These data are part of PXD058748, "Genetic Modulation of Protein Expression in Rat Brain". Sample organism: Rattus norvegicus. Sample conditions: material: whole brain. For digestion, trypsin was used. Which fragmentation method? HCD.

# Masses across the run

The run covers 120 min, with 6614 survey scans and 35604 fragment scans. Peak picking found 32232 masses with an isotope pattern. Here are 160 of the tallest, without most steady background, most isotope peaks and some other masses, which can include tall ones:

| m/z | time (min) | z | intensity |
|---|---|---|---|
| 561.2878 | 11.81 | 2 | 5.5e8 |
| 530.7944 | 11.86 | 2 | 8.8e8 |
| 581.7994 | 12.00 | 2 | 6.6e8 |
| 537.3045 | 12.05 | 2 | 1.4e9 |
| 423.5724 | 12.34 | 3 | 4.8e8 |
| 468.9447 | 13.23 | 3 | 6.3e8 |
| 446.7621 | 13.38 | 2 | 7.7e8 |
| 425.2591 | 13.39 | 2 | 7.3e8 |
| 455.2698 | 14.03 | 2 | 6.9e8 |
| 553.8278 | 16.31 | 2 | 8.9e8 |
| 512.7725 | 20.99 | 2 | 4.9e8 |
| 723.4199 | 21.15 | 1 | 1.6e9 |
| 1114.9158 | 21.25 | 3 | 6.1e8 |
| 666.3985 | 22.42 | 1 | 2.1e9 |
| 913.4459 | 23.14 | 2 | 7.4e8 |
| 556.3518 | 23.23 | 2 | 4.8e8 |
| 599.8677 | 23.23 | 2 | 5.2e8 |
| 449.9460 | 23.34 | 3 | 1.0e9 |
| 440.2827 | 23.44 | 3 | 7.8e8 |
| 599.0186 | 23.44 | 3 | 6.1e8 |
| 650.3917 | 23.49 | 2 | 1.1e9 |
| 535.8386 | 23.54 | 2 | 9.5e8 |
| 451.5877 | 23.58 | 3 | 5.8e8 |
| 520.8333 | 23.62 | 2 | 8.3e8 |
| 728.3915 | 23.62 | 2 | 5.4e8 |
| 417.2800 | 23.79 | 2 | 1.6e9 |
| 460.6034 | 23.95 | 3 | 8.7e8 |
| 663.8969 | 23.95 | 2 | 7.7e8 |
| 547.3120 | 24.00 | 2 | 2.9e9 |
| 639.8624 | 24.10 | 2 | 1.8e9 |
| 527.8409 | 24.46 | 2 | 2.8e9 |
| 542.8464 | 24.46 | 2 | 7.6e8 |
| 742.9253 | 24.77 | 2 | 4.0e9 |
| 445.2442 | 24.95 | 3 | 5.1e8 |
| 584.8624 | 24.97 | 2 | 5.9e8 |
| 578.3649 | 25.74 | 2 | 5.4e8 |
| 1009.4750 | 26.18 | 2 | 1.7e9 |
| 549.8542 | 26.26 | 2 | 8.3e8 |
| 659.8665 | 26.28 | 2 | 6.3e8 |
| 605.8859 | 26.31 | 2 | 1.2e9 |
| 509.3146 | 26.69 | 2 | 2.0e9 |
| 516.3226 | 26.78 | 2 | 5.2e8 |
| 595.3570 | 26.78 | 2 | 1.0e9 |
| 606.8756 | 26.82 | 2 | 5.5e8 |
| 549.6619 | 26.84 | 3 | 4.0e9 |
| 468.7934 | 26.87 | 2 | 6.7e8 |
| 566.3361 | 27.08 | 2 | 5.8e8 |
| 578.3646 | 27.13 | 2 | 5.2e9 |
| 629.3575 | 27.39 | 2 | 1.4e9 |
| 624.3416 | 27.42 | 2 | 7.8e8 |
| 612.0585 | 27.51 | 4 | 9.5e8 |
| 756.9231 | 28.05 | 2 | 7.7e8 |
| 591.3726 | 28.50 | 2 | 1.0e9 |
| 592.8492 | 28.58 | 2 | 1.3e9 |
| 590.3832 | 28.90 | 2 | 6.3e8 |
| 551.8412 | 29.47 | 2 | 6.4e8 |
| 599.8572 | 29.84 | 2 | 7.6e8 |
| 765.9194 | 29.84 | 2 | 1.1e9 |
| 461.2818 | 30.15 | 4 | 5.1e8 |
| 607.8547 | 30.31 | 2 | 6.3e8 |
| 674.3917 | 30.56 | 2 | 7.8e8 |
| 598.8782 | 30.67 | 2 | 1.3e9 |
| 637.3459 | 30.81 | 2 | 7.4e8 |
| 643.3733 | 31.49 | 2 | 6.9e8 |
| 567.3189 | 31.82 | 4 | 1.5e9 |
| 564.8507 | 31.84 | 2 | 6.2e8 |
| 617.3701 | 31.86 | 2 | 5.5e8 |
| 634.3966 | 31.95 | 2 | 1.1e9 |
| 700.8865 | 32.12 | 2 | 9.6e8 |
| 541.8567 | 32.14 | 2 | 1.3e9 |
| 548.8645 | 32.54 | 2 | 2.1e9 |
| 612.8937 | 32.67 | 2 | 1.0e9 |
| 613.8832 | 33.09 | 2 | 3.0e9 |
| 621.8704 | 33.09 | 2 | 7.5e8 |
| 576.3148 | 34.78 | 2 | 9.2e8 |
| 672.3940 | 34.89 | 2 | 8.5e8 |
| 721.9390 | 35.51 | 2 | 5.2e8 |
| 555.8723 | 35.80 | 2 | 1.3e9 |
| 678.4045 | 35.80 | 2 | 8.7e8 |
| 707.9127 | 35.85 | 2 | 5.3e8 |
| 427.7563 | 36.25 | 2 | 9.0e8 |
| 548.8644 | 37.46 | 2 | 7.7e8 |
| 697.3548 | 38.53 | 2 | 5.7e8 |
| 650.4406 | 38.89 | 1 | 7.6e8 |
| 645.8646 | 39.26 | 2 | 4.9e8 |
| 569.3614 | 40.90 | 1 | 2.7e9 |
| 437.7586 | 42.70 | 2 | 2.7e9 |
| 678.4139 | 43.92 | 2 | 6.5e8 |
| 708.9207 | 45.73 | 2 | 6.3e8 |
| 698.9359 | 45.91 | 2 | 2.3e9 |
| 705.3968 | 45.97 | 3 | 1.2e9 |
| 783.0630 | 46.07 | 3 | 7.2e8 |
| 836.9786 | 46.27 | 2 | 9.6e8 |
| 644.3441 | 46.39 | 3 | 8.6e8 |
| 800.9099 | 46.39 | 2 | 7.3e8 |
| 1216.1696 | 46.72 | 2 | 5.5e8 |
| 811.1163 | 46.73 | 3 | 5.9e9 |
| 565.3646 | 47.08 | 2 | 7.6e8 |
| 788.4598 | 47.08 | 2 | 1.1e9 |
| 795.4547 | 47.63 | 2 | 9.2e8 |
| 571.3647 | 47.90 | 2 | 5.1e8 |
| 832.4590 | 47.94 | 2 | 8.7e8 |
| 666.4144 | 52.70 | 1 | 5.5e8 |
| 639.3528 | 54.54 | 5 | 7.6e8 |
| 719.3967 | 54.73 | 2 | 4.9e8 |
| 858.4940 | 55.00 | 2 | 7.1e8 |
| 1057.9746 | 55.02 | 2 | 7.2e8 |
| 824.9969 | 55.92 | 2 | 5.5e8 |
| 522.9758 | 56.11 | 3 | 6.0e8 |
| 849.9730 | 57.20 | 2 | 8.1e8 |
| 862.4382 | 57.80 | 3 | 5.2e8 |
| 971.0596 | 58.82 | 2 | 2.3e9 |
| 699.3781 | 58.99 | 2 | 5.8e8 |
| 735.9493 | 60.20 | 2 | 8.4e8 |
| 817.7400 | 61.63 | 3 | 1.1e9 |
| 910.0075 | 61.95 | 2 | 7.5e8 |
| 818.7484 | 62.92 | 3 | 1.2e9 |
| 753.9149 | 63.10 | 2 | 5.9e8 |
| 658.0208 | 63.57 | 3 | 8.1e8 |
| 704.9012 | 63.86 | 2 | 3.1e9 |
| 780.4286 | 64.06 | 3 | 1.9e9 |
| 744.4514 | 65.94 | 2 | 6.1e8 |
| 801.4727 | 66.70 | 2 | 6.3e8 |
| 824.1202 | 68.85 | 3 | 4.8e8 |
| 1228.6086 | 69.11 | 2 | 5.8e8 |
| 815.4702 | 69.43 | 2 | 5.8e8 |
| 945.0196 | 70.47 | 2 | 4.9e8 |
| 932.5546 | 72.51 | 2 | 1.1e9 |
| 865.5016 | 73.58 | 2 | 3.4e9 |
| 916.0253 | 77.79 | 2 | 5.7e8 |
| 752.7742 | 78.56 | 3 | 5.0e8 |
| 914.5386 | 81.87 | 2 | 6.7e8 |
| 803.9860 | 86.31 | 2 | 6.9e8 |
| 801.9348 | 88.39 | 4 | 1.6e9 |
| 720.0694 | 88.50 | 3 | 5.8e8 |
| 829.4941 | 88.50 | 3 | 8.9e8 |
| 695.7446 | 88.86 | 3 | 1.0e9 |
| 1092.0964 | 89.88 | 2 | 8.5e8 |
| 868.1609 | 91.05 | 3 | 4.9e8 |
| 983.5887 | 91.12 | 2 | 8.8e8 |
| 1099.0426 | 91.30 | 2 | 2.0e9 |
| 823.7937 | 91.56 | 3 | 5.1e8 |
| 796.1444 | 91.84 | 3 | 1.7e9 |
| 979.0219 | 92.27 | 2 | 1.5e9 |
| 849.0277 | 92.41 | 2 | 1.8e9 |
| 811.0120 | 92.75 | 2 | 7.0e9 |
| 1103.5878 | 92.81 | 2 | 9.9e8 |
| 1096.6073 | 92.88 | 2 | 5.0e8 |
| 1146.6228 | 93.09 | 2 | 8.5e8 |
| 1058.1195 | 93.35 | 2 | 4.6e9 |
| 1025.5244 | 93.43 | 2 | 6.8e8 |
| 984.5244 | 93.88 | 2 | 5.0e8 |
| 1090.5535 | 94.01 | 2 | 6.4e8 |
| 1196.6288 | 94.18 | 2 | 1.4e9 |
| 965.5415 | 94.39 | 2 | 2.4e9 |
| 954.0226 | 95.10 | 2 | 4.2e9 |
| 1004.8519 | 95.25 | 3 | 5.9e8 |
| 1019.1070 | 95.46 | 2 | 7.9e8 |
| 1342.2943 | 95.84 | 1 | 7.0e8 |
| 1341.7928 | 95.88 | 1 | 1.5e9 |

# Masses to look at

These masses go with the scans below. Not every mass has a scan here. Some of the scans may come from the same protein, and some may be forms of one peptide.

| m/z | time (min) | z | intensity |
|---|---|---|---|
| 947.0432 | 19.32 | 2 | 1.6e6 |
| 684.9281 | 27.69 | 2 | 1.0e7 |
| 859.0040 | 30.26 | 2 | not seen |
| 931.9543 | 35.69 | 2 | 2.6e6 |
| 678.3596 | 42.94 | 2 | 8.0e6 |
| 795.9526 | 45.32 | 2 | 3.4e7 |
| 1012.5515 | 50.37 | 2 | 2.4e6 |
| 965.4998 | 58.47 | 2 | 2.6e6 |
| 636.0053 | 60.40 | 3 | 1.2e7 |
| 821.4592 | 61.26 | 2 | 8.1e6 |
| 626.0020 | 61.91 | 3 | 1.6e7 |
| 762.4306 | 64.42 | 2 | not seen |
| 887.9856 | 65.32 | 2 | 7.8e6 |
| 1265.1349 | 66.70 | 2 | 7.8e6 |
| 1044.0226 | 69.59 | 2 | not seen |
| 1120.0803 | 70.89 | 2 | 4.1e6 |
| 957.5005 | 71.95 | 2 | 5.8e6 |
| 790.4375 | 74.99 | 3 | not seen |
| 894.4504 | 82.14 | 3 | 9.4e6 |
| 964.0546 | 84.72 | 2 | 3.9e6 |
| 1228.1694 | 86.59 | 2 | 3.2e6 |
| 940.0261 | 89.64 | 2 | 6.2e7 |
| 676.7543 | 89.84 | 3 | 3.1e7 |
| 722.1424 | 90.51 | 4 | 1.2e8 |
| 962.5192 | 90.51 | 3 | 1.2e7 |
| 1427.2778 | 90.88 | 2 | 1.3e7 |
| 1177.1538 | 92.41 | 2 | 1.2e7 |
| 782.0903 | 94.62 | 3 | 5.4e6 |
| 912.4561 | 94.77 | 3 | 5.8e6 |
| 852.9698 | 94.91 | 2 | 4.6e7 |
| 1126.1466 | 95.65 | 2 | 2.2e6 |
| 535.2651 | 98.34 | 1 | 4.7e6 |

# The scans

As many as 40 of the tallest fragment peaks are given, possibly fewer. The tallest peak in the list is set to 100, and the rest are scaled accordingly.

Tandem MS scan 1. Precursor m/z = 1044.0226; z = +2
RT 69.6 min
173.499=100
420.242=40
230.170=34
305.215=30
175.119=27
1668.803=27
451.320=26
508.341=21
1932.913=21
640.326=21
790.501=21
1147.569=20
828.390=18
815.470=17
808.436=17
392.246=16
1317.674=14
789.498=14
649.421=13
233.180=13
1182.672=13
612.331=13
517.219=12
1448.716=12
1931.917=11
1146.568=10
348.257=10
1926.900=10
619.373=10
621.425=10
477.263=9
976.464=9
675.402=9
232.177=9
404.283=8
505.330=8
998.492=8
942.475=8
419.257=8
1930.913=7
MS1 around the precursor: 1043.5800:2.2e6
Sequences that fit:
1) [TMTpro]-DGYMGIGLSAQGVNMNR, 99%
Source protein: RAN binding protein 10 (Ranbp10, D3Z7Z5)
Peak annotations: 420.242 -> b1; 305.215 -> tag ion; 175.119 -> y1; 640.326 -> b3; 828.390 -> b5; 392.246 -> a1; 612.331 -> a3; 517.219 -> y4-NH3; 1146.568 -> y11; 477.263 -> b2; 976.464 -> y9; 998.492 -> b7

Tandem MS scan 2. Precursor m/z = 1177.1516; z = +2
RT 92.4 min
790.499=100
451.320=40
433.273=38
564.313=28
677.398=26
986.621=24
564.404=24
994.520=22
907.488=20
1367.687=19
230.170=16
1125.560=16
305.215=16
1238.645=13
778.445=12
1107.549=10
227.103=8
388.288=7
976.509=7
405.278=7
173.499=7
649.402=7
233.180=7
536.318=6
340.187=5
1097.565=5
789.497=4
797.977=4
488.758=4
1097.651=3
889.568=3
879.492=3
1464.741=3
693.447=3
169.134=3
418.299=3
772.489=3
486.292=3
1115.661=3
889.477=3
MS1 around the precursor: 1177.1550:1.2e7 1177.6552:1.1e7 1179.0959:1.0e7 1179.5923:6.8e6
Sequences that fit:
1) [TMTpro]-QMLTESMLEPVPELK[TMTpro], 99%
Source protein: Ubiquitin conjugation factor E4 (Ube4b, A0A8I6GAW9)
Peak annotations: 790.499 -> y4; 451.320 -> y1; 433.273 -> b1; 564.313 -> b2; 677.398 -> b3; 986.621 -> y6; 564.404 -> y2; 994.520 -> b6; 907.488 -> b5; 1367.687 -> b9; 1125.560 -> b7; 305.215 -> tag ion; 1238.645 -> b8; 778.445 -> b4; 1107.549 -> b7-H2O; 227.103 -> EP internal; 976.509 -> b6-H2O; 405.278 -> a1; 649.402 -> a3; 536.318 -> a2; 340.187 -> LEP internal; 1097.565 -> a7; 1097.651 -> y7-H2O; 889.568 -> y5; 879.492 -> a5; 1464.741 -> b10; 693.447 -> y3; 772.489 -> y4-H2O; 1115.661 -> y7; 889.477 -> b5-H2O

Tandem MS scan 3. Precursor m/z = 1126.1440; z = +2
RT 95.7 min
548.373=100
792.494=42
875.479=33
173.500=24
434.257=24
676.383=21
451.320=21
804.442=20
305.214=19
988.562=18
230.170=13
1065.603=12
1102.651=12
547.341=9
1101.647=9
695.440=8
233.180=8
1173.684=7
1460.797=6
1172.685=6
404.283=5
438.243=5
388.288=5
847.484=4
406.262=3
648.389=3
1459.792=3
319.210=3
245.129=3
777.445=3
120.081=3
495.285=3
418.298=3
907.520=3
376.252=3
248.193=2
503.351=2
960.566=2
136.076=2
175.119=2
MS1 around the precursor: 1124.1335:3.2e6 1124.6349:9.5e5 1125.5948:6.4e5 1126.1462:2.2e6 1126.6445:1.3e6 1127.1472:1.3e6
Sequences that fit:
1) [TMTpro]-ELEQALLATADPFPK[TMTpro], 99%
Source protein: A-kinase anchoring protein 9 (Akap9, A0A0G2K548)
Peak annotations: 548.373 -> y2; 792.494 -> y4; 875.479 -> b5; 434.257 -> b1; 676.383 -> b3; 451.320 -> y1; 804.442 -> b4; 305.214 -> tag ion; 988.562 -> b6; 1102.651 -> b7 M+1; 547.341 -> b2; 1101.647 -> b7; 695.440 -> y3; 1173.684 -> b8 M+1; 1172.685 -> b8; 847.484 -> a5; 406.262 -> a1; 648.389 -> a3; 1459.792 -> b11; 245.129 -> PF internal; 120.081 -> immonium F; 907.520 -> y5; 960.566 -> a6

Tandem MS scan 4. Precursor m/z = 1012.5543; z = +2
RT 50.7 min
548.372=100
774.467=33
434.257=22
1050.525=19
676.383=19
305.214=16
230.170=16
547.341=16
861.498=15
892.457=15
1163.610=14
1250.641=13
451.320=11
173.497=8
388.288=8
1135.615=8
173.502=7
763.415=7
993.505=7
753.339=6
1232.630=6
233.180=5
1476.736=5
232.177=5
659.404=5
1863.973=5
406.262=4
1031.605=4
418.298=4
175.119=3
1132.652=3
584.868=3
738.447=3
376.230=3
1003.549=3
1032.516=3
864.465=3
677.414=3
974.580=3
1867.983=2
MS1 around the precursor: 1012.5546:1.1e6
Sequences that fit:
1) [TMTpro]-ELESETGLSPEPK[TMTpro], 99%
Source protein: Sidekick cell adhesion molecule 1 (Sdk1, A0A8I6A427)
Peak annotations: 548.372 -> y2; 774.467 -> y4; 434.257 -> b1; 1050.525 -> b7; 676.383 -> b3; 305.214 -> tag ion; 547.341 -> b2; 861.498 -> y5; 892.457 -> b5; 1163.610 -> b8; 1250.641 -> b9; 451.320 -> y1; 1135.615 -> a8; 763.415 -> b4; 993.505 -> b6; 1232.630 -> b9-H2O; 1476.736 -> b11; 659.404 -> y3-H2O; 406.262 -> a1; 1031.605 -> y7; 1132.652 -> y8; 1003.549 -> p-H2O^2; 1032.516 -> b7-H2O; 864.465 -> a5; 677.414 -> y3; 974.580 -> y6

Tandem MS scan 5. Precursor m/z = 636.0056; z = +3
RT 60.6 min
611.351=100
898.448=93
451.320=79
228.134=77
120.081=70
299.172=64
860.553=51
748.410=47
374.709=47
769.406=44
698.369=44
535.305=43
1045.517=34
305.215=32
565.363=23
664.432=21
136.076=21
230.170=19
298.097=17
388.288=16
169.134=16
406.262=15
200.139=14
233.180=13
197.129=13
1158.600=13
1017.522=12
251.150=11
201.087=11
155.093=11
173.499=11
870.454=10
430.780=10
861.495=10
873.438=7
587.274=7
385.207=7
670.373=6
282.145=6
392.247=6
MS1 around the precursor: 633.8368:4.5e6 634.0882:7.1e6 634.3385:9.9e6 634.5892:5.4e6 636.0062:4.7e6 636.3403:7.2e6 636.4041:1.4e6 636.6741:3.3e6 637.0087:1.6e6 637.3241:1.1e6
Sequences that fit:
1) [TMTpro]-TEYAEFLHC[Carbamidomethyl]K[TMTpro], 99%
Source protein: Dynamin-1 (Dnm1, P21575) (or a close relative)
Peak annotations: 611.351 -> y2; 898.448 -> b5; 451.320 -> y1; 120.081 -> immonium F; 748.410 -> y3; 374.709 -> y3^2; 769.406 -> b4; 698.369 -> b3; 535.305 -> b2; 1045.517 -> b6; 305.215 -> tag ion; 136.076 -> immonium Y; 298.097 -> HC[Carbamidomethyl] internal; 406.262 -> b1; 1158.600 -> b7; 1017.522 -> a6; 251.150 -> LH internal; 201.087 -> AE internal; 870.454 -> a5; 861.495 -> y4; 670.373 -> a3

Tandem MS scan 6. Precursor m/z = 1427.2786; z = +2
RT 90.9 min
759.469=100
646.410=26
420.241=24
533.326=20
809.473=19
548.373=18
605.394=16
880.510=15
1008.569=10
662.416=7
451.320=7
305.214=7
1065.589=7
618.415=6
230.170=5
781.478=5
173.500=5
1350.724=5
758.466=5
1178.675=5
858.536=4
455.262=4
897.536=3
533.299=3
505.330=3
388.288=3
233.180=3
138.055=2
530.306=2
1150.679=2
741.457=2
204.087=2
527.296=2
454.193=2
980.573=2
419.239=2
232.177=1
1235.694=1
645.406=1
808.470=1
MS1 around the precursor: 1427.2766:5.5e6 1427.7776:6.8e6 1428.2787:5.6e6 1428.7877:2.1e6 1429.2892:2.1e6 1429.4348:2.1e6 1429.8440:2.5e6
Sequences that fit:
1) [TMTpro]-DLLYAQGLGDITDTNTVPGGPK[TMTpro], 99%
Source protein: Kinesin-like protein KIF1A (Kif1a, F1M4A4)
Peak annotations: 759.469 -> y5; 646.410 -> b3; 420.241 -> b1; 533.326 -> b2; 809.473 -> b4; 548.373 -> y2; 605.394 -> y3; 880.510 -> b5; 1008.569 -> b6; 662.416 -> y4; 451.320 -> y1; 305.214 -> tag ion; 1065.589 -> b7; 618.415 -> a3; 781.478 -> a4; 1350.724 -> b10; 1178.675 -> b8; 858.536 -> y6; 505.330 -> a2; 1150.679 -> a8; 980.573 -> a6; 1235.694 -> b9

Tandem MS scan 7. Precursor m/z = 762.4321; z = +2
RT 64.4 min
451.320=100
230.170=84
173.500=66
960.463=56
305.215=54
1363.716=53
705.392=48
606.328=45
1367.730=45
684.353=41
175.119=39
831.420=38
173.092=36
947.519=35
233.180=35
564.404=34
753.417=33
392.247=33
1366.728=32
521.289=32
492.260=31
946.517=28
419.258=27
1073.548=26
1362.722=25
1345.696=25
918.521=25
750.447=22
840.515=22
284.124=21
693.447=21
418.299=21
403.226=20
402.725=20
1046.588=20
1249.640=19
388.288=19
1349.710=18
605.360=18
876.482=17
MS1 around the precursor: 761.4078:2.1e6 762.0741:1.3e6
Sequences that fit:
1) [TMTpro]-SEYFELK[TMTpro], 99%
Source protein: SLIT and NTRK-like family, member 4 (Slitrk4, A0A8I6AET5)
Peak annotations: 451.320 -> y1; 960.463 -> b5; 305.215 -> tag ion; 684.353 -> b3; 831.420 -> b4; 564.404 -> y2; 392.247 -> b1; 521.289 -> b2; 1073.548 -> b6; 840.515 -> y4; 693.447 -> y3

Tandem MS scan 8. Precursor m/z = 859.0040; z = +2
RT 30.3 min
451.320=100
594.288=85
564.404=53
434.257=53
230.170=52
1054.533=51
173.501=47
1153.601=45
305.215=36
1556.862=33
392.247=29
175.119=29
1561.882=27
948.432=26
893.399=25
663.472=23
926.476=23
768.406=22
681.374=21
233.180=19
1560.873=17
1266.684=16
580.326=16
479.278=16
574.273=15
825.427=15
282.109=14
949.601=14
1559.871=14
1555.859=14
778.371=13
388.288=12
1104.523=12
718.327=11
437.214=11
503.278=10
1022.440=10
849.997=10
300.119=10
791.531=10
Sequences that fit:
1) [TMTpro]-SSTTSGTQVLK[TMTpro], 99%
Source protein: Integrin subunit alpha 5 (Itga5, A0A8I6A7G7)
Peak annotations: 451.320 -> y1; 564.404 -> y2; 1054.533 -> b8; 1153.601 -> b9; 305.215 -> tag ion; 392.247 -> b1; 663.472 -> y3; 926.476 -> b7; 768.406 -> b5; 681.374 -> b4; 1266.684 -> b10; 580.326 -> b3; 479.278 -> b2; 825.427 -> b6; 949.601 -> y6; 849.997 -> p-H2O^2; 791.531 -> y4

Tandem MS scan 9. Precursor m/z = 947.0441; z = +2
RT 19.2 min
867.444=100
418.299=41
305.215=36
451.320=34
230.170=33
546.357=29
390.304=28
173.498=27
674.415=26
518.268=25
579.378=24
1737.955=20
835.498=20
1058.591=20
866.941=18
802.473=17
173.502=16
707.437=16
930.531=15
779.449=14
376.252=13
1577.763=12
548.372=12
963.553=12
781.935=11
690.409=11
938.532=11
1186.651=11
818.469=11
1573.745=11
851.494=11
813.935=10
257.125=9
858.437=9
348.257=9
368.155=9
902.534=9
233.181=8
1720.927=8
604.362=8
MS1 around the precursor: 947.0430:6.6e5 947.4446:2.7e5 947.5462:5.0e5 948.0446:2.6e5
Sequences that fit:
1) [TMTpro]-LQQQQQQQQK[TMTpro], 99%
Source protein: Formin 2 (Fmn2, A0A8I6AUE2)
Peak annotations: 418.299 -> b1; 305.215 -> tag ion; 451.320 -> y1; 546.357 -> b2; 390.304 -> a1; 674.415 -> b3; 579.378 -> y2; 835.498 -> y4; 1058.591 -> b6; 802.473 -> b4; 707.437 -> y3; 930.531 -> b5; 963.553 -> y5; 690.409 -> y3-NH3; 938.532 -> p-NH3^2; 1186.651 -> b7; 818.469 -> y4-NH3; 257.125 -> QQ internal; 902.534 -> a5

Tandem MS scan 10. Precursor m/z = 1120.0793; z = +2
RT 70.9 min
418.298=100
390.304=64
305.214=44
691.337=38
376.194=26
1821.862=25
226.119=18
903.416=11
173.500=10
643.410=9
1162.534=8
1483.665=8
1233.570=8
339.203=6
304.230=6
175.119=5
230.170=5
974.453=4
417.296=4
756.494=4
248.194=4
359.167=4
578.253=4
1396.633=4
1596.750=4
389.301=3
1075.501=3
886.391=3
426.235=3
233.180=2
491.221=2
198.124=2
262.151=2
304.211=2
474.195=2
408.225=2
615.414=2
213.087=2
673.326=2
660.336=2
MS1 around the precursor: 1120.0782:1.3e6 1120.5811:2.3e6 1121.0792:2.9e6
Sequences that fit:
1) [TMTpro]-IPQISYASTAPDLSDNSR, 99%
Source protein: Metabotropic glutamate receptor 4 (Grm4, P31423)
Peak annotations: 418.298 -> b1; 390.304 -> a1; 305.214 -> tag ion; 691.337 -> y6; 376.194 -> y3; 1821.862 -> y17; 226.119 -> PQ internal; 903.416 -> y8; 643.410 -> b3; 1162.534 -> y11; 1483.665 -> y14; 1233.570 -> y12; 339.203 -> PQI internal; 175.119 -> y1; 974.453 -> y9; 756.494 -> b4; 359.167 -> y3-NH3; 578.253 -> y5; 1396.633 -> y13; 1596.750 -> y15; 1075.501 -> y10; 886.391 -> y8-NH3; 426.235 -> PQIS internal; 491.221 -> y4; 198.124 -> PQ-CO internal; 262.151 -> y2; 474.195 -> y4-NH3; 615.414 -> a3; 213.087 -> PD internal; 673.326 -> y6-H2O; 660.336 -> PQISYA internal

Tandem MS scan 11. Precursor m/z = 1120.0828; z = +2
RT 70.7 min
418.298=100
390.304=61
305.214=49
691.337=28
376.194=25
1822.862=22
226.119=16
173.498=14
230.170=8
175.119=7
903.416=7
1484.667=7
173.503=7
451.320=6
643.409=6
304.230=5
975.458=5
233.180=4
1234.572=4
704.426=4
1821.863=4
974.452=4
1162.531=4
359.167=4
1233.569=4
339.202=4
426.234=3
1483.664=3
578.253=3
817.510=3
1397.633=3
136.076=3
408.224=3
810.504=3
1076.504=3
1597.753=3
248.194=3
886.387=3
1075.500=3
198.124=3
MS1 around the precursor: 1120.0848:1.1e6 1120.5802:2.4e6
The same precursor as scan 10 and at about the same time. Shared peaks include that scan's y6, y8, y9, y10, y11, y12, y14 and y17.
Sequences that fit:
1) [TMTpro]-IPQISYASTAPDLSDNSR, 99%
Source protein: Metabotropic glutamate receptor 4 (Grm4, P31423)
Peak annotations: 418.298 -> b1; 390.304 -> a1; 305.214 -> tag ion; 691.337 -> y6; 376.194 -> y3; 226.119 -> PQ internal; 175.119 -> y1; 903.416 -> y8; 643.409 -> b3; 1234.572 -> y12 M+1; 1821.863 -> y17; 974.452 -> y9; 1162.531 -> y11; 359.167 -> y3-NH3; 1233.569 -> y12; 339.202 -> PQI internal; 426.234 -> PQIS internal; 1483.664 -> y14; 578.253 -> y5; 136.076 -> immonium Y; 1076.504 -> y10 M+1; 886.387 -> y8-NH3; 1075.500 -> y10; 198.124 -> PQ-CO internal

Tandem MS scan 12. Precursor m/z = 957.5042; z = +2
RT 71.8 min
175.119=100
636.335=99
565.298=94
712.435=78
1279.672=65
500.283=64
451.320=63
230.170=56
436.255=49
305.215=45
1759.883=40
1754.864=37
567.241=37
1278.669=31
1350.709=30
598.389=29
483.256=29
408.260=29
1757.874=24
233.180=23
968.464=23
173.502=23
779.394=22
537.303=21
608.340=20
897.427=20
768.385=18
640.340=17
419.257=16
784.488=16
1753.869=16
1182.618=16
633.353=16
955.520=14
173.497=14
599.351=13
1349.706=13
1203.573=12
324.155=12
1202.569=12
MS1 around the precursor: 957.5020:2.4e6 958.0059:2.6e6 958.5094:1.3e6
Sequences that fit:
1) [TMTpro]-MEAPPEGADLVPLDR, 99%
Source protein: Calmodulin-regulated spectrin-associated protein 1 (Camsap1, D3Z8E6)
Peak annotations: 175.119 -> y1; 636.335 -> b3; 565.298 -> b2; 712.435 -> y6; 500.283 -> y4; 436.255 -> b1; 305.215 -> tag ion; 567.241 -> PPEGAD internal; 1278.669 -> y12; 483.256 -> y4-NH3; 408.260 -> a1; 537.303 -> a2; 608.340 -> a3; 955.520 -> y9; 599.351 -> y5; 1349.706 -> y13; 1203.573 -> b9 M+1; 324.155 -> PPE internal; 1202.569 -> b9

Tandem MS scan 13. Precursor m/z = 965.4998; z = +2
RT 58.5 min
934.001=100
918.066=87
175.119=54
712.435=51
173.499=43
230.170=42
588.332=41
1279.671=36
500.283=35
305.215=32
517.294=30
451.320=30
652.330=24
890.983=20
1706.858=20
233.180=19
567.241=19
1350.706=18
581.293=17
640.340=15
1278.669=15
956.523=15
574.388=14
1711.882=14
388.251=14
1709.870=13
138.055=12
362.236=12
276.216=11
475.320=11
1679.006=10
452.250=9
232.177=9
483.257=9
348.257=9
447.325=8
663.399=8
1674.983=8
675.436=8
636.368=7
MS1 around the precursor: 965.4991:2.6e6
Relative to scan 12, the neutral mass is about 15.99 Da heavier. The peaks in common include scan 12's y1, y4, y6 and y12. Shifted by that mass: scan 12's b1 to 452.250, b2 to 581.293, b3 to 652.330.
Sequences that fit:
1) [TMTpro]-M[Oxidation]EAPPEGADLVPLDR, 90%
Source protein: Calmodulin-regulated spectrin-associated protein 1 (Camsap1, D3Z8E6)
Peak annotations: 175.119 -> y1; 712.435 -> y6; 588.332 -> b3-CH4SO; 500.283 -> y4; 305.215 -> tag ion; 517.294 -> b2-CH4SO; 652.330 -> b3; 567.241 -> PPEGAD internal; 581.293 -> b2; 1278.669 -> y12; 452.250 -> b1; 483.257 -> y4-NH3

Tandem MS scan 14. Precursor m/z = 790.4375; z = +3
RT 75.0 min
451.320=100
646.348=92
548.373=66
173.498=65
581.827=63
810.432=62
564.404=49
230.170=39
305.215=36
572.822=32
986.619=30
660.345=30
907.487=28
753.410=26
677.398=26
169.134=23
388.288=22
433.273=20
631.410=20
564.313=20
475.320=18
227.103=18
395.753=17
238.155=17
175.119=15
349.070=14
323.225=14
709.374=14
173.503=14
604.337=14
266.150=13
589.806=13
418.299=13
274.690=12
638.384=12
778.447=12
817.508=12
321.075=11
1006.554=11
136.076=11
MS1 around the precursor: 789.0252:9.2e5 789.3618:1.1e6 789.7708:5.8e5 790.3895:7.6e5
Relative to scan 2, the neutral mass is about 16.00 Da heavier. The peaks in common include that scan's b1, b2, b3, b4, b5, y1, y2 and y6.
Sequences that fit:
1) [TMTpro]-QMLTESM[Oxidation]LEPVPELK[TMTpro], 99%
Source protein: Ubiquitin conjugation factor E4 (Ube4b, A0A8I6GAW9)
Peak annotations: 451.320 -> y1; 646.348 -> y14^3; 564.404 -> y2; 305.215 -> tag ion; 986.619 -> y6; 907.487 -> b5; 677.398 -> b3; 433.273 -> b1; 564.313 -> b2; 395.753 -> y4^2; 778.447 -> b4

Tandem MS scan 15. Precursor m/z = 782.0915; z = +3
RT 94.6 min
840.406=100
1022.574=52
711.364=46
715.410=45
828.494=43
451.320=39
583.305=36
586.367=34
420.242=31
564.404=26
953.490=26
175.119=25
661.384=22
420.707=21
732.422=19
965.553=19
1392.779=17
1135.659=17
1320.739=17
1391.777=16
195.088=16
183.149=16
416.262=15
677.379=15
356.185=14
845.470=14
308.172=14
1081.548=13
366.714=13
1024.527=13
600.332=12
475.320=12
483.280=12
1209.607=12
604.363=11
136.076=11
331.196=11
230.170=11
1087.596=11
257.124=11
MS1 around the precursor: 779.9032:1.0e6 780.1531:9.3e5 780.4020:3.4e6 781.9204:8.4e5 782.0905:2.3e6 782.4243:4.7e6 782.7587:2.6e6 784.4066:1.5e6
Sequences that fit:
1) [TMTpro]-DYQEIAGQLGHLEAVLQR, 99%
Source protein: PML nuclear body scaffold (Pml, F1M589)
Peak annotations: 840.406 -> b4; 1022.574 -> y9; 711.364 -> b3; 715.410 -> y6; 828.494 -> y7; 583.305 -> b2; 586.367 -> y5; 420.242 -> b1; 953.490 -> b5; 175.119 -> y1; 965.553 -> y8; 1392.779 -> y13 M+1; 1135.659 -> y10; 1320.739 -> y12; 1391.777 -> y13; 195.088 -> GH internal; 416.262 -> y3; 308.172 -> LGH internal; 1081.548 -> b7; 1024.527 -> b6; 483.280 -> y8^2; 1209.607 -> b8; 136.076 -> immonium Y; 257.124 -> AGQ internal

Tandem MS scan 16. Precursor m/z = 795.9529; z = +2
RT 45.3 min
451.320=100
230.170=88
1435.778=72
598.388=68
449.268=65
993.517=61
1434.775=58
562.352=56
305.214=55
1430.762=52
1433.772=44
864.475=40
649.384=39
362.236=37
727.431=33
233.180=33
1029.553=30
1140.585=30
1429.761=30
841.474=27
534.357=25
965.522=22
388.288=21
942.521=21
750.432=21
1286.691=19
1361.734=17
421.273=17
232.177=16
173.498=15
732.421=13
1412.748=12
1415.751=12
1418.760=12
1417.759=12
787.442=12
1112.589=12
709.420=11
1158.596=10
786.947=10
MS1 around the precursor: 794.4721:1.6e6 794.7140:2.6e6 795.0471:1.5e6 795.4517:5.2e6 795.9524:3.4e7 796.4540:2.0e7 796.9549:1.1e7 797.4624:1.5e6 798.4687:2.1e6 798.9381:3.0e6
Sequences that fit:
1) [TMTpro]-GSLSTNEFK[TMTpro], 99%
Source protein: S100 calcium binding protein A13 (S100a13, A0ABK0L907)
Peak annotations: 451.320 -> y1; 598.388 -> y2; 449.268 -> b2; 993.517 -> b7; 562.352 -> b3; 305.214 -> tag ion; 864.475 -> b6; 649.384 -> b4; 362.236 -> b1; 727.431 -> y3; 1029.553 -> y6; 1140.585 -> b8; 841.474 -> y4; 534.357 -> a3; 965.522 -> a7; 942.521 -> y5; 750.432 -> b5; 421.273 -> a2; 732.421 -> b5-H2O; 787.442 -> p-NH3^2; 1112.589 -> a8; 709.420 -> y3-H2O; 786.947 -> p-H2O^2

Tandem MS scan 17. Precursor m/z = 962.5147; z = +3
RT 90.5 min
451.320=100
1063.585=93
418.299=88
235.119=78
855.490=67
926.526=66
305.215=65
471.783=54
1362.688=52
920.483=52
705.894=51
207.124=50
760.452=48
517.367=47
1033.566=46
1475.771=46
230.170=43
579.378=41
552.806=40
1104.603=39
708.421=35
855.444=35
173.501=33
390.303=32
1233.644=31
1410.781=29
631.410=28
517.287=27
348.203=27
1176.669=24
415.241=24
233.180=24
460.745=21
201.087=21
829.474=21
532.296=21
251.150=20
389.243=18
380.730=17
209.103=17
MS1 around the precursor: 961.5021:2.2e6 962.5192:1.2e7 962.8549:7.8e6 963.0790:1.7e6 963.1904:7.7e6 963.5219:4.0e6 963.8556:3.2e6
Sequences that fit:
1) [TMTpro]-LVNEC[Carbamidomethyl]LAEELPHIHAFEQK[TMTpro], 90%
Source protein: BolA-like protein 2 (Bola2, D4A9P7)
Peak annotations: 451.320 -> y1; 1063.585 -> y6; 418.299 -> b1; 235.119 -> PH internal; 855.490 -> y4; 926.526 -> y5; 305.215 -> tag ion; 1362.688 -> b9; 920.483 -> b5; 705.894 -> y9^2; 207.124 -> PH-CO internal; 760.452 -> b4; 517.367 -> b2; 1033.566 -> b6; 1475.771 -> b10; 579.378 -> y2; 1104.603 -> b7; 708.421 -> y3; 855.444 -> b12^2; 390.303 -> a1; 1233.644 -> b8; 1410.781 -> y9; 631.410 -> b3; 348.203 -> LPH internal; 1176.669 -> y7; 201.087 -> AE internal; 532.296 -> y6^2; 251.150 -> HI internal; 209.103 -> HA internal

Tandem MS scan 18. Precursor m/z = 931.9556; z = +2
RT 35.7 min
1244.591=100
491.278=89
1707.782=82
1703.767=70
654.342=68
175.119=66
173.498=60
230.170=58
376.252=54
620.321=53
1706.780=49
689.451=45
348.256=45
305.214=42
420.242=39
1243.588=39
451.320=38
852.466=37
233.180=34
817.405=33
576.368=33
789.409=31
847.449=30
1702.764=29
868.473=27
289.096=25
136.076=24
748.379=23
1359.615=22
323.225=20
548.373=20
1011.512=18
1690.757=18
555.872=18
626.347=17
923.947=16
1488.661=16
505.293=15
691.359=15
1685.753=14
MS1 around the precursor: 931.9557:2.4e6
Sequences that fit:
1) [TMTpro]-AEDAGVYYC[Carbamidomethyl]QQVR, 99%
Source protein: Ig-like domain-containing protein (Igkv2-112l1, A0A0G2K066)
Peak annotations: 175.119 -> y1; 376.252 -> b1; 620.321 -> b3; 348.256 -> a1; 305.214 -> tag ion; 1243.588 -> y10; 847.449 -> b6; 136.076 -> immonium Y; 748.379 -> b5; 505.293 -> b2; 691.359 -> b4

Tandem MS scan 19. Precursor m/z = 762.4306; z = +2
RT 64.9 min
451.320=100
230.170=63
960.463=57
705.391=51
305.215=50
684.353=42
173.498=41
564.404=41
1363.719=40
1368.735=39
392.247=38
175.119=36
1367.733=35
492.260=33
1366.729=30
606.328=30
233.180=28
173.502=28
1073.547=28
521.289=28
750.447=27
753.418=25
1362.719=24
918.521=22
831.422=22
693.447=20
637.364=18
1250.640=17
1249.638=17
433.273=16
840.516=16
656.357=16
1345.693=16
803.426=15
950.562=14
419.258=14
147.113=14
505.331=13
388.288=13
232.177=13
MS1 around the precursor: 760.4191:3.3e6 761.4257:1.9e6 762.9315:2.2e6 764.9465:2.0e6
The same precursor as scan 7 and at about the same time. Shared peaks include scan 7's b3, b4, b5, b6, y1, y2, y3 and y4.
Sequences that fit:
1) [TMTpro]-SEYFELK[TMTpro], 99%
Source protein: SLIT and NTRK-like family, member 4 (Slitrk4, A0A8I6AET5)
Peak annotations: 451.320 -> y1; 960.463 -> b5; 305.215 -> tag ion; 684.353 -> b3; 564.404 -> y2; 392.247 -> b1; 1073.547 -> b6; 521.289 -> b2; 831.422 -> b4; 693.447 -> y3; 840.516 -> y4; 656.357 -> a3; 803.426 -> a4

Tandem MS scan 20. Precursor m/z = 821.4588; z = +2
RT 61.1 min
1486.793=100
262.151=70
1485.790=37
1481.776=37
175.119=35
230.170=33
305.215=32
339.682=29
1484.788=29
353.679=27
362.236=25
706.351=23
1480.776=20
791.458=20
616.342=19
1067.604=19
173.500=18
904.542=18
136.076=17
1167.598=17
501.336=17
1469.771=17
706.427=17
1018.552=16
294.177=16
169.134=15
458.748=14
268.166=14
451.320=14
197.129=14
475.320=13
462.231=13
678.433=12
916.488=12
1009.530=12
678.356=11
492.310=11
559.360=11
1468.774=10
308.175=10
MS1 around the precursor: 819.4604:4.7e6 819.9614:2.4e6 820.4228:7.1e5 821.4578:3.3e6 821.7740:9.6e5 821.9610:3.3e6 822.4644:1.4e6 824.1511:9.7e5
Sequences that fit:
1) [TMTpro]-GLGTGTLYIAESR, 99%
Source protein: Methylosome subunit pICln (Clns1a, Q04753)
Peak annotations: 262.151 -> y2; 175.119 -> y1; 305.215 -> tag ion; 362.236 -> b1; 791.458 -> b6; 1067.604 -> b8; 904.542 -> b7; 136.076 -> immonium Y; 1167.598 -> y11; 475.320 -> b2; 462.231 -> y4; 1009.530 -> y9

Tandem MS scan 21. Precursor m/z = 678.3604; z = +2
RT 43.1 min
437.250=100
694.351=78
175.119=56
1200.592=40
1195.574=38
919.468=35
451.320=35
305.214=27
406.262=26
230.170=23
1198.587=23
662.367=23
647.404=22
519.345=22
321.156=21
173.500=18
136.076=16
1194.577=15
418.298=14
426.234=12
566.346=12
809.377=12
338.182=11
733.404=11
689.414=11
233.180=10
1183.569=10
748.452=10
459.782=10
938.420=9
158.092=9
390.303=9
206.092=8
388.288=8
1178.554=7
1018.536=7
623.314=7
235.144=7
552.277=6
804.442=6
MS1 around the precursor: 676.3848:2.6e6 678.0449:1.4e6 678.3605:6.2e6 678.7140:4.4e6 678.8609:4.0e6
Sequences that fit:
1) [TMTpro]-LEDAADVYR, 99%
Source protein: N(alpha)-acetyltransferase 15, NatA auxiliary subunit (Naa15, D3ZD89)
Peak annotations: 437.250 -> y3; 694.351 -> y6; 175.119 -> y1; 919.468 -> b6; 305.214 -> tag ion; 662.367 -> b3; 519.345 -> a2; 321.156 -> y2-NH3; 136.076 -> immonium Y; 418.298 -> b1; 809.377 -> y7; 338.182 -> y2; 733.404 -> b4; 938.420 -> y8; 158.092 -> y1-NH3; 390.303 -> a1; 1018.536 -> b7; 623.314 -> y5; 552.277 -> y4; 804.442 -> b5

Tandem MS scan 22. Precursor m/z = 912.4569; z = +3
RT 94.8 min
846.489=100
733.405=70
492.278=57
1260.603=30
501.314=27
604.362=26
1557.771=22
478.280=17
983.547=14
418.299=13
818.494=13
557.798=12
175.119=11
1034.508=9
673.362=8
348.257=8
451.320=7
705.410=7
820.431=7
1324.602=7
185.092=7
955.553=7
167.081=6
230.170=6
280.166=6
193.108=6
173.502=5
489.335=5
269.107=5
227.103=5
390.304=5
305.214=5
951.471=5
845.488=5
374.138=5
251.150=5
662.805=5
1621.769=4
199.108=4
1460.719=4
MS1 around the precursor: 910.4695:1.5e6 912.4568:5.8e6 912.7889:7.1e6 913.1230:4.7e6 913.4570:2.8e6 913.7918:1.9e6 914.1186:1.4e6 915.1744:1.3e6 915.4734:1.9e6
Sequences that fit:
1) [TMTpro]-LADELHMPSLPEM[Oxidation]MFGDNVLR, 95%
Source protein: TIP41-like protein (Tiprl, A2VCX1)
Peak annotations: 846.489 -> b5; 733.405 -> b4; 492.278 -> b6^2; 1260.603 -> y11-CH4SO; 501.314 -> y4; 604.362 -> b3; 1557.771 -> y14-CH4SO; 983.547 -> b6; 418.299 -> b1; 818.494 -> a5; 557.798 -> b7^2; 175.119 -> y1; 1034.508 -> y9-CH4SO; 673.362 -> y6; 705.410 -> a4; 820.431 -> y7; 1324.602 -> y11; 185.092 -> PS internal; 955.553 -> a6; 167.081 -> PS-H2O internal; 489.335 -> b2; 269.107 -> HM internal; 227.103 -> PE internal; 390.304 -> a1; 305.214 -> tag ion; 951.471 -> y8; 374.138 -> PEM[Oxidation] internal; 251.150 -> LH internal; 662.805 -> y11^2; 1621.769 -> y14; 199.108 -> PE-CO internal; 1460.719 -> y13-CH4SO

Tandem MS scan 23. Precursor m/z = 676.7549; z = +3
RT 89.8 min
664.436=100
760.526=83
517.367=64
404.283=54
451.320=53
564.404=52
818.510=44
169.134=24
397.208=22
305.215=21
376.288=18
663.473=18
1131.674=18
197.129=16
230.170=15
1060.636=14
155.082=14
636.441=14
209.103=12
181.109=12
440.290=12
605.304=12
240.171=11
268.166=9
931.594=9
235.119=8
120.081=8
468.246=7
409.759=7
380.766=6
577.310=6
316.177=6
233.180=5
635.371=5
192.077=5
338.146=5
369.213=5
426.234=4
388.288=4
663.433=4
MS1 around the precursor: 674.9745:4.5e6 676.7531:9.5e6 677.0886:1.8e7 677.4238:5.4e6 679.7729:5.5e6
Sequences that fit:
1) [TMTpro]-VLFPGIEAHPVLK[TMTpro], 99%
Source protein: Plexin-A3 (Plxna3, D3ZPX4)
Peak annotations: 664.436 -> b3; 760.526 -> y4; 517.367 -> b2; 404.283 -> b1; 451.320 -> y1; 564.404 -> y2; 818.510 -> b5; 169.134 -> PV-CO internal; 397.208 -> PGIE internal; 305.215 -> tag ion; 376.288 -> a1; 663.473 -> y3; 1131.674 -> b8; 197.129 -> PV internal; 1060.636 -> b7; 155.082 -> PG internal; 636.441 -> a3; 209.103 -> AH internal; 181.109 -> AH-CO internal; 605.304 -> PGIEAH internal; 268.166 -> PGI internal; 931.594 -> b6; 235.119 -> HP internal; 120.081 -> immonium F; 468.246 -> PGIEA internal; 380.766 -> y4^2; 338.146 -> EAH internal

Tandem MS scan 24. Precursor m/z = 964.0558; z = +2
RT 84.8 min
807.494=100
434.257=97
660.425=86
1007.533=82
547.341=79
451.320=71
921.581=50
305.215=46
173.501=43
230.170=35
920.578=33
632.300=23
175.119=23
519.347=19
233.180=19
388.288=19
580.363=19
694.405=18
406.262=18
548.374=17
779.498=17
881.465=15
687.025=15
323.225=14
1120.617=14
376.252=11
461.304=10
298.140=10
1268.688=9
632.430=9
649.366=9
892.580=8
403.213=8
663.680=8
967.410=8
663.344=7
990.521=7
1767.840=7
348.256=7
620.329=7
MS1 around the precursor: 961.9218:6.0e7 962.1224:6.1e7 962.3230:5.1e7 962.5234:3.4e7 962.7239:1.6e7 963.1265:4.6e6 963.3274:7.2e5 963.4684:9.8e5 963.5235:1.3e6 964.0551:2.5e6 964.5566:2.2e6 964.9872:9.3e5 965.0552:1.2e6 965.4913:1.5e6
Sequences that fit:
1) [TMTpro]-EILFIPSENEK[TMTpro], 99%
Source protein: Peptide-N(4)-(N-acetyl-beta-glucosaminyl)asparagine amidase (Ngly1, Q5XI55)
Peak annotations: 807.494 -> b4; 434.257 -> b1; 660.425 -> b3; 1007.533 -> y6; 547.341 -> b2; 451.320 -> y1; 305.215 -> tag ion; 920.578 -> b5; 519.347 -> a2; 580.363 -> y2; 694.405 -> y3; 406.262 -> a1; 779.498 -> a4; 1120.617 -> y7; 632.430 -> a3; 892.580 -> a5

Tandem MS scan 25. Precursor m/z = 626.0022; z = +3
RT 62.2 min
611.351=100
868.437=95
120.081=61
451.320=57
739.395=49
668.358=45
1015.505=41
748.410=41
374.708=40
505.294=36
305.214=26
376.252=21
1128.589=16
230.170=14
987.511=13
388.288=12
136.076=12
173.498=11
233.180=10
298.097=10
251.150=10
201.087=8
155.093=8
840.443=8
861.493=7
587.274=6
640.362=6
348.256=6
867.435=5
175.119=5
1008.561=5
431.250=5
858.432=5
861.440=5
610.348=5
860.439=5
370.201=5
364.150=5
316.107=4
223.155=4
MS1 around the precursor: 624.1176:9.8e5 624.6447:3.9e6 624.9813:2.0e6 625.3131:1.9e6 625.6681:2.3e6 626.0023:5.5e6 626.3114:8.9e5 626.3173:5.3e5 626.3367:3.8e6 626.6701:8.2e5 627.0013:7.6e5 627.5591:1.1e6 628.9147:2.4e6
Sequences that fit:
1) [TMTpro]-AEYAEFLHC[Carbamidomethyl]K[TMTpro], 99%
Source protein: a variant or close relative of Dynamin-1 (Dnm1, P21575)
Peak annotations: 611.351 -> y2; 868.437 -> b5; 120.081 -> immonium F; 451.320 -> y1; 739.395 -> b4; 668.358 -> b3; 1015.505 -> b6; 748.410 -> y3; 374.708 -> y3^2; 505.294 -> b2; 305.214 -> tag ion; 376.252 -> b1; 1128.589 -> b7; 987.511 -> a6; 136.076 -> immonium Y; 298.097 -> HC[Carbamidomethyl] internal; 251.150 -> LH internal; 201.087 -> AE internal; 840.443 -> a5; 861.493 -> y4; 640.362 -> a3; 348.256 -> a1; 1008.561 -> y5; 431.250 -> y4^2; 364.150 -> EYA internal; 223.155 -> LH-CO internal

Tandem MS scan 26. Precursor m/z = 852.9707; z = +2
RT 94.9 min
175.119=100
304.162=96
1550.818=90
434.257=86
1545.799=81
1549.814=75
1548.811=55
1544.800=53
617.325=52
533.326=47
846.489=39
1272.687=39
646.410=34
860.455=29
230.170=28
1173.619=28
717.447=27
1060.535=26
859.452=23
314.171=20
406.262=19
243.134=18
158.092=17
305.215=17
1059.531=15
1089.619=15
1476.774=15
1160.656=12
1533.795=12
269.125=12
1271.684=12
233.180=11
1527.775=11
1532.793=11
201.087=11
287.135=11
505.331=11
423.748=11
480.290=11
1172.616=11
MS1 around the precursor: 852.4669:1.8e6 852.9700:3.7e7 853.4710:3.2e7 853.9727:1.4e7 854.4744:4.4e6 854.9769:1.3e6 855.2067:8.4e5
Sequences that fit:
1) [TMTpro]-EVLAELEALEER, 99%
Source protein: Phosphoenolpyruvate carboxykinase [GTP], mitochondrial (Pck2, F1LQJ7)
Peak annotations: 175.119 -> y1; 304.162 -> y2; 434.257 -> b1; 617.325 -> y5; 533.326 -> b2; 846.489 -> b5; 646.410 -> b3; 717.447 -> b4; 859.452 -> y7; 314.171 -> LAE internal; 406.262 -> a1; 243.134 -> EL internal; 158.092 -> y1-NH3; 305.215 -> tag ion; 1059.531 -> y9; 1271.684 -> y11; 201.087 -> AE internal; 287.135 -> y2-NH3; 505.331 -> a2; 1172.616 -> y10

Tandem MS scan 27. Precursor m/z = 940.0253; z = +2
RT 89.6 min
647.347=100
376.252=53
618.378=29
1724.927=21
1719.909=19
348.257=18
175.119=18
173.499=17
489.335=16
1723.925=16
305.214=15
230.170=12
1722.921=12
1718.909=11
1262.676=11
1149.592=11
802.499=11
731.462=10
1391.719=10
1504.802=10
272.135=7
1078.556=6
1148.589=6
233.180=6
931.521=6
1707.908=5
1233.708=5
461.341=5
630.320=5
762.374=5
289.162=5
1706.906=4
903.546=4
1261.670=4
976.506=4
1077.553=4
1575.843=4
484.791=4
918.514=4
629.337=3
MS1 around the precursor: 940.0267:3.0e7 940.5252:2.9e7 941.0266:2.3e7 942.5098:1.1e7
Sequences that fit:
1) [TMTpro]-AIELATTLDGSLTNR, 99%
Source protein: N(alpha)-acetyltransferase 15, NatA auxiliary subunit (Naa15, D3ZD89)
Peak annotations: 647.347 -> y6; 376.252 -> b1; 618.378 -> b3; 348.257 -> a1; 175.119 -> y1; 489.335 -> b2; 305.214 -> tag ion; 802.499 -> b5; 731.462 -> b4; 272.135 -> y2-NH3; 1148.589 -> y11; 931.521 -> p-NH3^2; 461.341 -> a2; 630.320 -> y6-NH3; 762.374 -> y7; 289.162 -> y2; 903.546 -> b6; 1261.670 -> y12; 976.506 -> y9; 1077.553 -> y10; 629.337 -> y6-H2O

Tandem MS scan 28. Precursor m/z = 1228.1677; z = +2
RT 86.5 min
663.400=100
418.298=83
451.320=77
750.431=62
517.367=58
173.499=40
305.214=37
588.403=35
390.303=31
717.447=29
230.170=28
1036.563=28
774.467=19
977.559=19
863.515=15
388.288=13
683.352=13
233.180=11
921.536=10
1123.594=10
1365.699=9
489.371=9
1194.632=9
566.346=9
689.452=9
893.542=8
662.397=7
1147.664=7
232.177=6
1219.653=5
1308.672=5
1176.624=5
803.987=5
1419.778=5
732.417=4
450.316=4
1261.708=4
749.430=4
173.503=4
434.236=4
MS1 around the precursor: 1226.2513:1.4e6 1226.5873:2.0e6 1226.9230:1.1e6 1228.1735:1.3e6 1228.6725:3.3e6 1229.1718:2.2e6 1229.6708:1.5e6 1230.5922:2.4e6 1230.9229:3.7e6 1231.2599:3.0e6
Sequences that fit:
1) [TMTpro]-LVAEGFDSANGINISPDK[TMTpro], 99%
Source protein: Serum paraoxonase/arylesterase 2 (Pon2, Q6AXM8)
Peak annotations: 663.400 -> y3; 418.298 -> b1; 451.320 -> y1; 750.431 -> y4; 517.367 -> b2; 305.214 -> tag ion; 588.403 -> b3; 390.303 -> a1; 717.447 -> b4; 1036.563 -> b7; 774.467 -> b5; 977.559 -> y6; 863.515 -> y5; 921.536 -> b6; 1123.594 -> b8; 1365.699 -> b11; 489.371 -> a2; 1194.632 -> b9; 566.346 -> y2; 689.452 -> a4; 893.542 -> a6; 1147.664 -> y8; 1219.653 -> p-NH3^2; 1308.672 -> b10; 1176.624 -> b9-H2O; 1419.778 -> y11; 732.417 -> y4-H2O; 1261.708 -> y9

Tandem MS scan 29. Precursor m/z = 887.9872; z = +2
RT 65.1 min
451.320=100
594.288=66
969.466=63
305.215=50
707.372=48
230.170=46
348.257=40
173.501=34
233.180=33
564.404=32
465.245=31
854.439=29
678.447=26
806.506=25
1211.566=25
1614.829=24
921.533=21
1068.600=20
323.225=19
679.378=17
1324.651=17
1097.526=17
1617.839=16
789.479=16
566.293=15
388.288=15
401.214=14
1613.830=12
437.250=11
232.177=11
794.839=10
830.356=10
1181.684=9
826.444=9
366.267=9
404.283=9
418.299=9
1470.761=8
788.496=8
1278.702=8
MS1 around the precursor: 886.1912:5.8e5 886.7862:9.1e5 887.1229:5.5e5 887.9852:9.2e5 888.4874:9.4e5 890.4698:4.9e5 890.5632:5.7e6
Sequences that fit:
1) [TMTpro]-C[Carbamidomethyl]ELFDQNLK[TMTpro], 99%
Source protein: Trafficking protein particle complex subunit 4 (Trappc4, Q69BT7)
Peak annotations: 451.320 -> y1; 594.288 -> b2; 969.466 -> b5; 305.215 -> tag ion; 707.372 -> b3; 564.404 -> y2; 465.245 -> b1; 854.439 -> b4; 678.447 -> y3; 806.506 -> y4; 1211.566 -> b7; 921.533 -> y5; 1068.600 -> y6; 679.378 -> a3; 1324.651 -> b8; 1097.526 -> b6; 789.479 -> y4-NH3; 566.293 -> a2; 437.250 -> a1; 1181.684 -> y7; 826.444 -> a4; 788.496 -> y4-H2O

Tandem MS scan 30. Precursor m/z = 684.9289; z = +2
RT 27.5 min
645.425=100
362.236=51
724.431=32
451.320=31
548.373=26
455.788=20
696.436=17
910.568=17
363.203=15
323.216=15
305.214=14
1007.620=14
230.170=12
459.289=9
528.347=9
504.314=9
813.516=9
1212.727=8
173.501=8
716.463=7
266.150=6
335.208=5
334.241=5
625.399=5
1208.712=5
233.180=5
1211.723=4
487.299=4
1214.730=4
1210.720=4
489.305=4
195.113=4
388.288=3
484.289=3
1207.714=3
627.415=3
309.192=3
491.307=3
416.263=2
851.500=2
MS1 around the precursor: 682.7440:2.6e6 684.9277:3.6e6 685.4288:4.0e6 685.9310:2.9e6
Sequences that fit:
1) [TMTpro]-GPPPAPPK[TMTpro], 99%
Source protein: Ras association (RalGDS/AF-6) and pleckstrin homology domains 1 (Raph1, A0A8I6A272)
Peak annotations: 645.425 -> y3; 362.236 -> b1; 724.431 -> b5; 451.320 -> y1; 548.373 -> y2; 455.788 -> y6^2; 696.436 -> a5; 910.568 -> y6; 363.203 -> PPPA internal; 305.214 -> tag ion; 1007.620 -> y7; 459.289 -> b2; 528.347 -> a3; 504.314 -> y7^2; 813.516 -> y5; 716.463 -> y4; 266.150 -> PPA internal; 334.241 -> a1; 195.113 -> PP internal; 627.415 -> y3-H2O

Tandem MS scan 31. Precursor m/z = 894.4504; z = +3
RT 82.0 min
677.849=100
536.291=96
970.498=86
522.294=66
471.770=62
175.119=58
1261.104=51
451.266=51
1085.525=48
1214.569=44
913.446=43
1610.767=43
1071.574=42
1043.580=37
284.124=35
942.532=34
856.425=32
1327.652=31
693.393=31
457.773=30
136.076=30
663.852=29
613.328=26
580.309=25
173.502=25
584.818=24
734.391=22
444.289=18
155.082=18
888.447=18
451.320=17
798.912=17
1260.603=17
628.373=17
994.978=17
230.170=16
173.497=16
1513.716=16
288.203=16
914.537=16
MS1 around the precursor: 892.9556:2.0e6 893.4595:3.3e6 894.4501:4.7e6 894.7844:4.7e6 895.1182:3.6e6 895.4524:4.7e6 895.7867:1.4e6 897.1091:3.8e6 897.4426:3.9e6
Sequences that fit:
1) [TMTpro]-RPSPAEEPGELEDNYLEYLR, 99%
Source protein: FHF complex subunit HOOK-interacting protein 1B (Fhip1b, A0ABK0LEE8)
Peak annotations: 677.849 -> b10^2; 536.291 -> b7^2; 970.498 -> y7; 471.770 -> b6^2; 175.119 -> y1; 451.266 -> y3; 1085.525 -> y8; 1214.569 -> y9; 913.446 -> b14^2; 1610.767 -> y13; 1071.574 -> b7; 1043.580 -> a7; 284.124 -> EPG internal; 942.532 -> b6; 856.425 -> b13^2; 1327.652 -> y10; 693.393 -> y5; 136.076 -> immonium Y; 613.328 -> b9^2; 580.309 -> y4; 584.818 -> b8^2; 734.391 -> b11^2; 155.082 -> PG internal; 888.447 -> p-H2O^3; 798.912 -> b12^2; 628.373 -> b3-NH3; 994.978 -> b15^2; 1513.716 -> y12; 288.203 -> y2; 914.537 -> a6

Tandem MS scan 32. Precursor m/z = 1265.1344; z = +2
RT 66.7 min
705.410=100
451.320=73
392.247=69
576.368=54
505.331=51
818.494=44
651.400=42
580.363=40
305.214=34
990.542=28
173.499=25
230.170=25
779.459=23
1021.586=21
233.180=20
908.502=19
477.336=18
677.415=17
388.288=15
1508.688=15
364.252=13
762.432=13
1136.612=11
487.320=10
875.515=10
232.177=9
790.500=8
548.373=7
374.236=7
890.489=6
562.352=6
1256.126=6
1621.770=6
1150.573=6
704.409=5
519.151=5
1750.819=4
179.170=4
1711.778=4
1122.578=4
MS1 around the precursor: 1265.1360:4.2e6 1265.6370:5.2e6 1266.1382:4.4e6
Sequences that fit:
1) [TMTpro]-SLAELGDC[Carbamidomethyl]NEDLEQAEK[TMTpro], 99%
Source protein: Spondin-1 (Spon1, P35446)
Peak annotations: 705.410 -> b4; 451.320 -> y1; 392.247 -> b1; 576.368 -> b3; 505.331 -> b2; 818.494 -> b5; 651.400 -> y3; 580.363 -> y2; 305.214 -> tag ion; 990.542 -> b7; 779.459 -> y4; 1021.586 -> y6; 908.502 -> y5; 477.336 -> a2; 677.415 -> a4; 1508.688 -> b11; 364.252 -> a1; 762.432 -> y4-NH3; 1136.612 -> y7; 487.320 -> b2-H2O; 875.515 -> b6; 790.500 -> a5; 548.373 -> a3; 890.489 -> y5-H2O; 562.352 -> y2-H2O; 1256.126 -> p-H2O^2; 1621.770 -> b12; 1150.573 -> b8; 519.151 -> DC[Carbamidomethyl]NE internal; 1750.819 -> b13; 1711.778 -> y12; 1122.578 -> a8

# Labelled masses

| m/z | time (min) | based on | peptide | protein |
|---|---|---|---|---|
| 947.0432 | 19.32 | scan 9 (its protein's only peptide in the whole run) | [TMTpro]-LQQQQQQQQK[TMTpro] | Fmn2 (rests on one peptide) |
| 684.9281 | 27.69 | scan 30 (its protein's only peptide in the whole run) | [TMTpro]-GPPPAPPK[TMTpro] | Raph1 (rests on one peptide) |
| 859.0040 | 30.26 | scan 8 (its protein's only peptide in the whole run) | [TMTpro]-SSTTSGTQVLK[TMTpro] | Itga5 (rests on one peptide) |
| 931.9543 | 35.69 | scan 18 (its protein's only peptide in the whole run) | [TMTpro]-AEDAGVYYC[Carbamidomethyl]QQVR | Igkv2-112l1 (rests on one peptide) |
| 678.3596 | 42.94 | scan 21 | [TMTpro]-LEDAADVYR | Naa15 |
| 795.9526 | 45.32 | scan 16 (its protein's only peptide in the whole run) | [TMTpro]-GSLSTNEFK[TMTpro] | S100a13 (rests on one peptide) |
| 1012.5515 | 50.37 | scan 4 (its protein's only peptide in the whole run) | [TMTpro]-ELESETGLSPEPK[TMTpro] | Sdk1 (rests on one peptide) |
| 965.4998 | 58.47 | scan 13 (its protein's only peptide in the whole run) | [TMTpro]-M[Oxidation]EAPPEGADLVPLDR | Camsap1 (rests on one peptide) |
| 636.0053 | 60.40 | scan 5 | [TMTpro]-TEYAEFLHC[Carbamidomethyl]K[TMTpro] | Dnm1 (or a close relative) |
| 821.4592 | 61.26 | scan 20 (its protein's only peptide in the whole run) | [TMTpro]-GLGTGTLYIAESR | Clns1a (rests on one peptide) |
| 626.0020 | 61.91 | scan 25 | [TMTpro]-AEYAEFLHC[Carbamidomethyl]K[TMTpro] | a variant or close relative of Dnm1 |
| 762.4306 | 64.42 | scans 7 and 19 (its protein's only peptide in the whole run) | [TMTpro]-SEYFELK[TMTpro] | Slitrk4 (rests on one peptide) |
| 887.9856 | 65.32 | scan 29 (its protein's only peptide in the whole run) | [TMTpro]-C[Carbamidomethyl]ELFDQNLK[TMTpro] | Trappc4 (rests on one peptide) |
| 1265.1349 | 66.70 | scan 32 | [TMTpro]-SLAELGDC[Carbamidomethyl]NEDLEQAEK[TMTpro] | Spon1 |
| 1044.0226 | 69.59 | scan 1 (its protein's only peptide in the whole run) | [TMTpro]-DGYMGIGLSAQGVNMNR | Ranbp10 (rests on one peptide) |
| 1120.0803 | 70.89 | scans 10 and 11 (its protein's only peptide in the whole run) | [TMTpro]-IPQISYASTAPDLSDNSR | Grm4 (rests on one peptide) |
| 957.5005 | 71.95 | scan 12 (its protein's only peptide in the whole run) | [TMTpro]-MEAPPEGADLVPLDR | Camsap1 (rests on one peptide) |
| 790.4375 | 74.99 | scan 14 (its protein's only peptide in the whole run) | [TMTpro]-QMLTESM[Oxidation]LEPVPELK[TMTpro] | Ube4b (rests on one peptide) |
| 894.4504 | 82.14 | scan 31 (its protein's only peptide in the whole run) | [TMTpro]-RPSPAEEPGELEDNYLEYLR | Fhip1b (rests on one peptide) |
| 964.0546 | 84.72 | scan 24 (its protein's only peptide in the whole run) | [TMTpro]-EILFIPSENEK[TMTpro] | Ngly1 (rests on one peptide) |
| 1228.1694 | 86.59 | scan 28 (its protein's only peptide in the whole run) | [TMTpro]-LVAEGFDSANGINISPDK[TMTpro] | Pon2 (rests on one peptide) |
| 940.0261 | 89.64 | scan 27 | [TMTpro]-AIELATTLDGSLTNR | Naa15 |
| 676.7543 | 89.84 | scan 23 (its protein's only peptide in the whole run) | [TMTpro]-VLFPGIEAHPVLK[TMTpro] | Plxna3 (rests on one peptide) |
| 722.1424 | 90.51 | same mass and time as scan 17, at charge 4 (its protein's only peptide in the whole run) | [TMTpro]-LVNEC[Carbamidomethyl]LAEELPHIHAFEQK[TMTpro] | Bola2 (rests on one peptide) |
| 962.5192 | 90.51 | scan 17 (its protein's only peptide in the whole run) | [TMTpro]-LVNEC[Carbamidomethyl]LAEELPHIHAFEQK[TMTpro] | Bola2 (rests on one peptide) |
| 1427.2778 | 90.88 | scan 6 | [TMTpro]-DLLYAQGLGDITDTNTVPGGPK[TMTpro] | Kif1a |
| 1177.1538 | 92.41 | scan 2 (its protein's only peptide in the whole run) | [TMTpro]-QMLTESMLEPVPELK[TMTpro] | Ube4b (rests on one peptide) |
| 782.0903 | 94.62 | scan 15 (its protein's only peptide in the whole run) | [TMTpro]-DYQEIAGQLGHLEAVLQR | Pml (rests on one peptide) |
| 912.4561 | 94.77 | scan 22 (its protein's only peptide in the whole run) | [TMTpro]-LADELHMPSLPEM[Oxidation]MFGDNVLR | Tiprl (rests on one peptide) |
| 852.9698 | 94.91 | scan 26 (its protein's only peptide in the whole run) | [TMTpro]-EVLAELEALEER | Pck2 (rests on one peptide) |
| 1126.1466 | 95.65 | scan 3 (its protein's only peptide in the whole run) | [TMTpro]-ELEQALLATADPFPK[TMTpro] | Akap9 (rests on one peptide) |
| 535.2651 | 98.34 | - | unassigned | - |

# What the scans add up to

- Scans 5 and 25: 2 peptides of Dynamin-1 (Dnm1, P21575) or of its close relatives.
- Scans 21 and 27: 2 peptides of N(alpha)-acetyltransferase 15, NatA auxiliary subunit (Naa15, D3ZD89). These scans cover residues 240-248 and 782-796 of its 865 residues.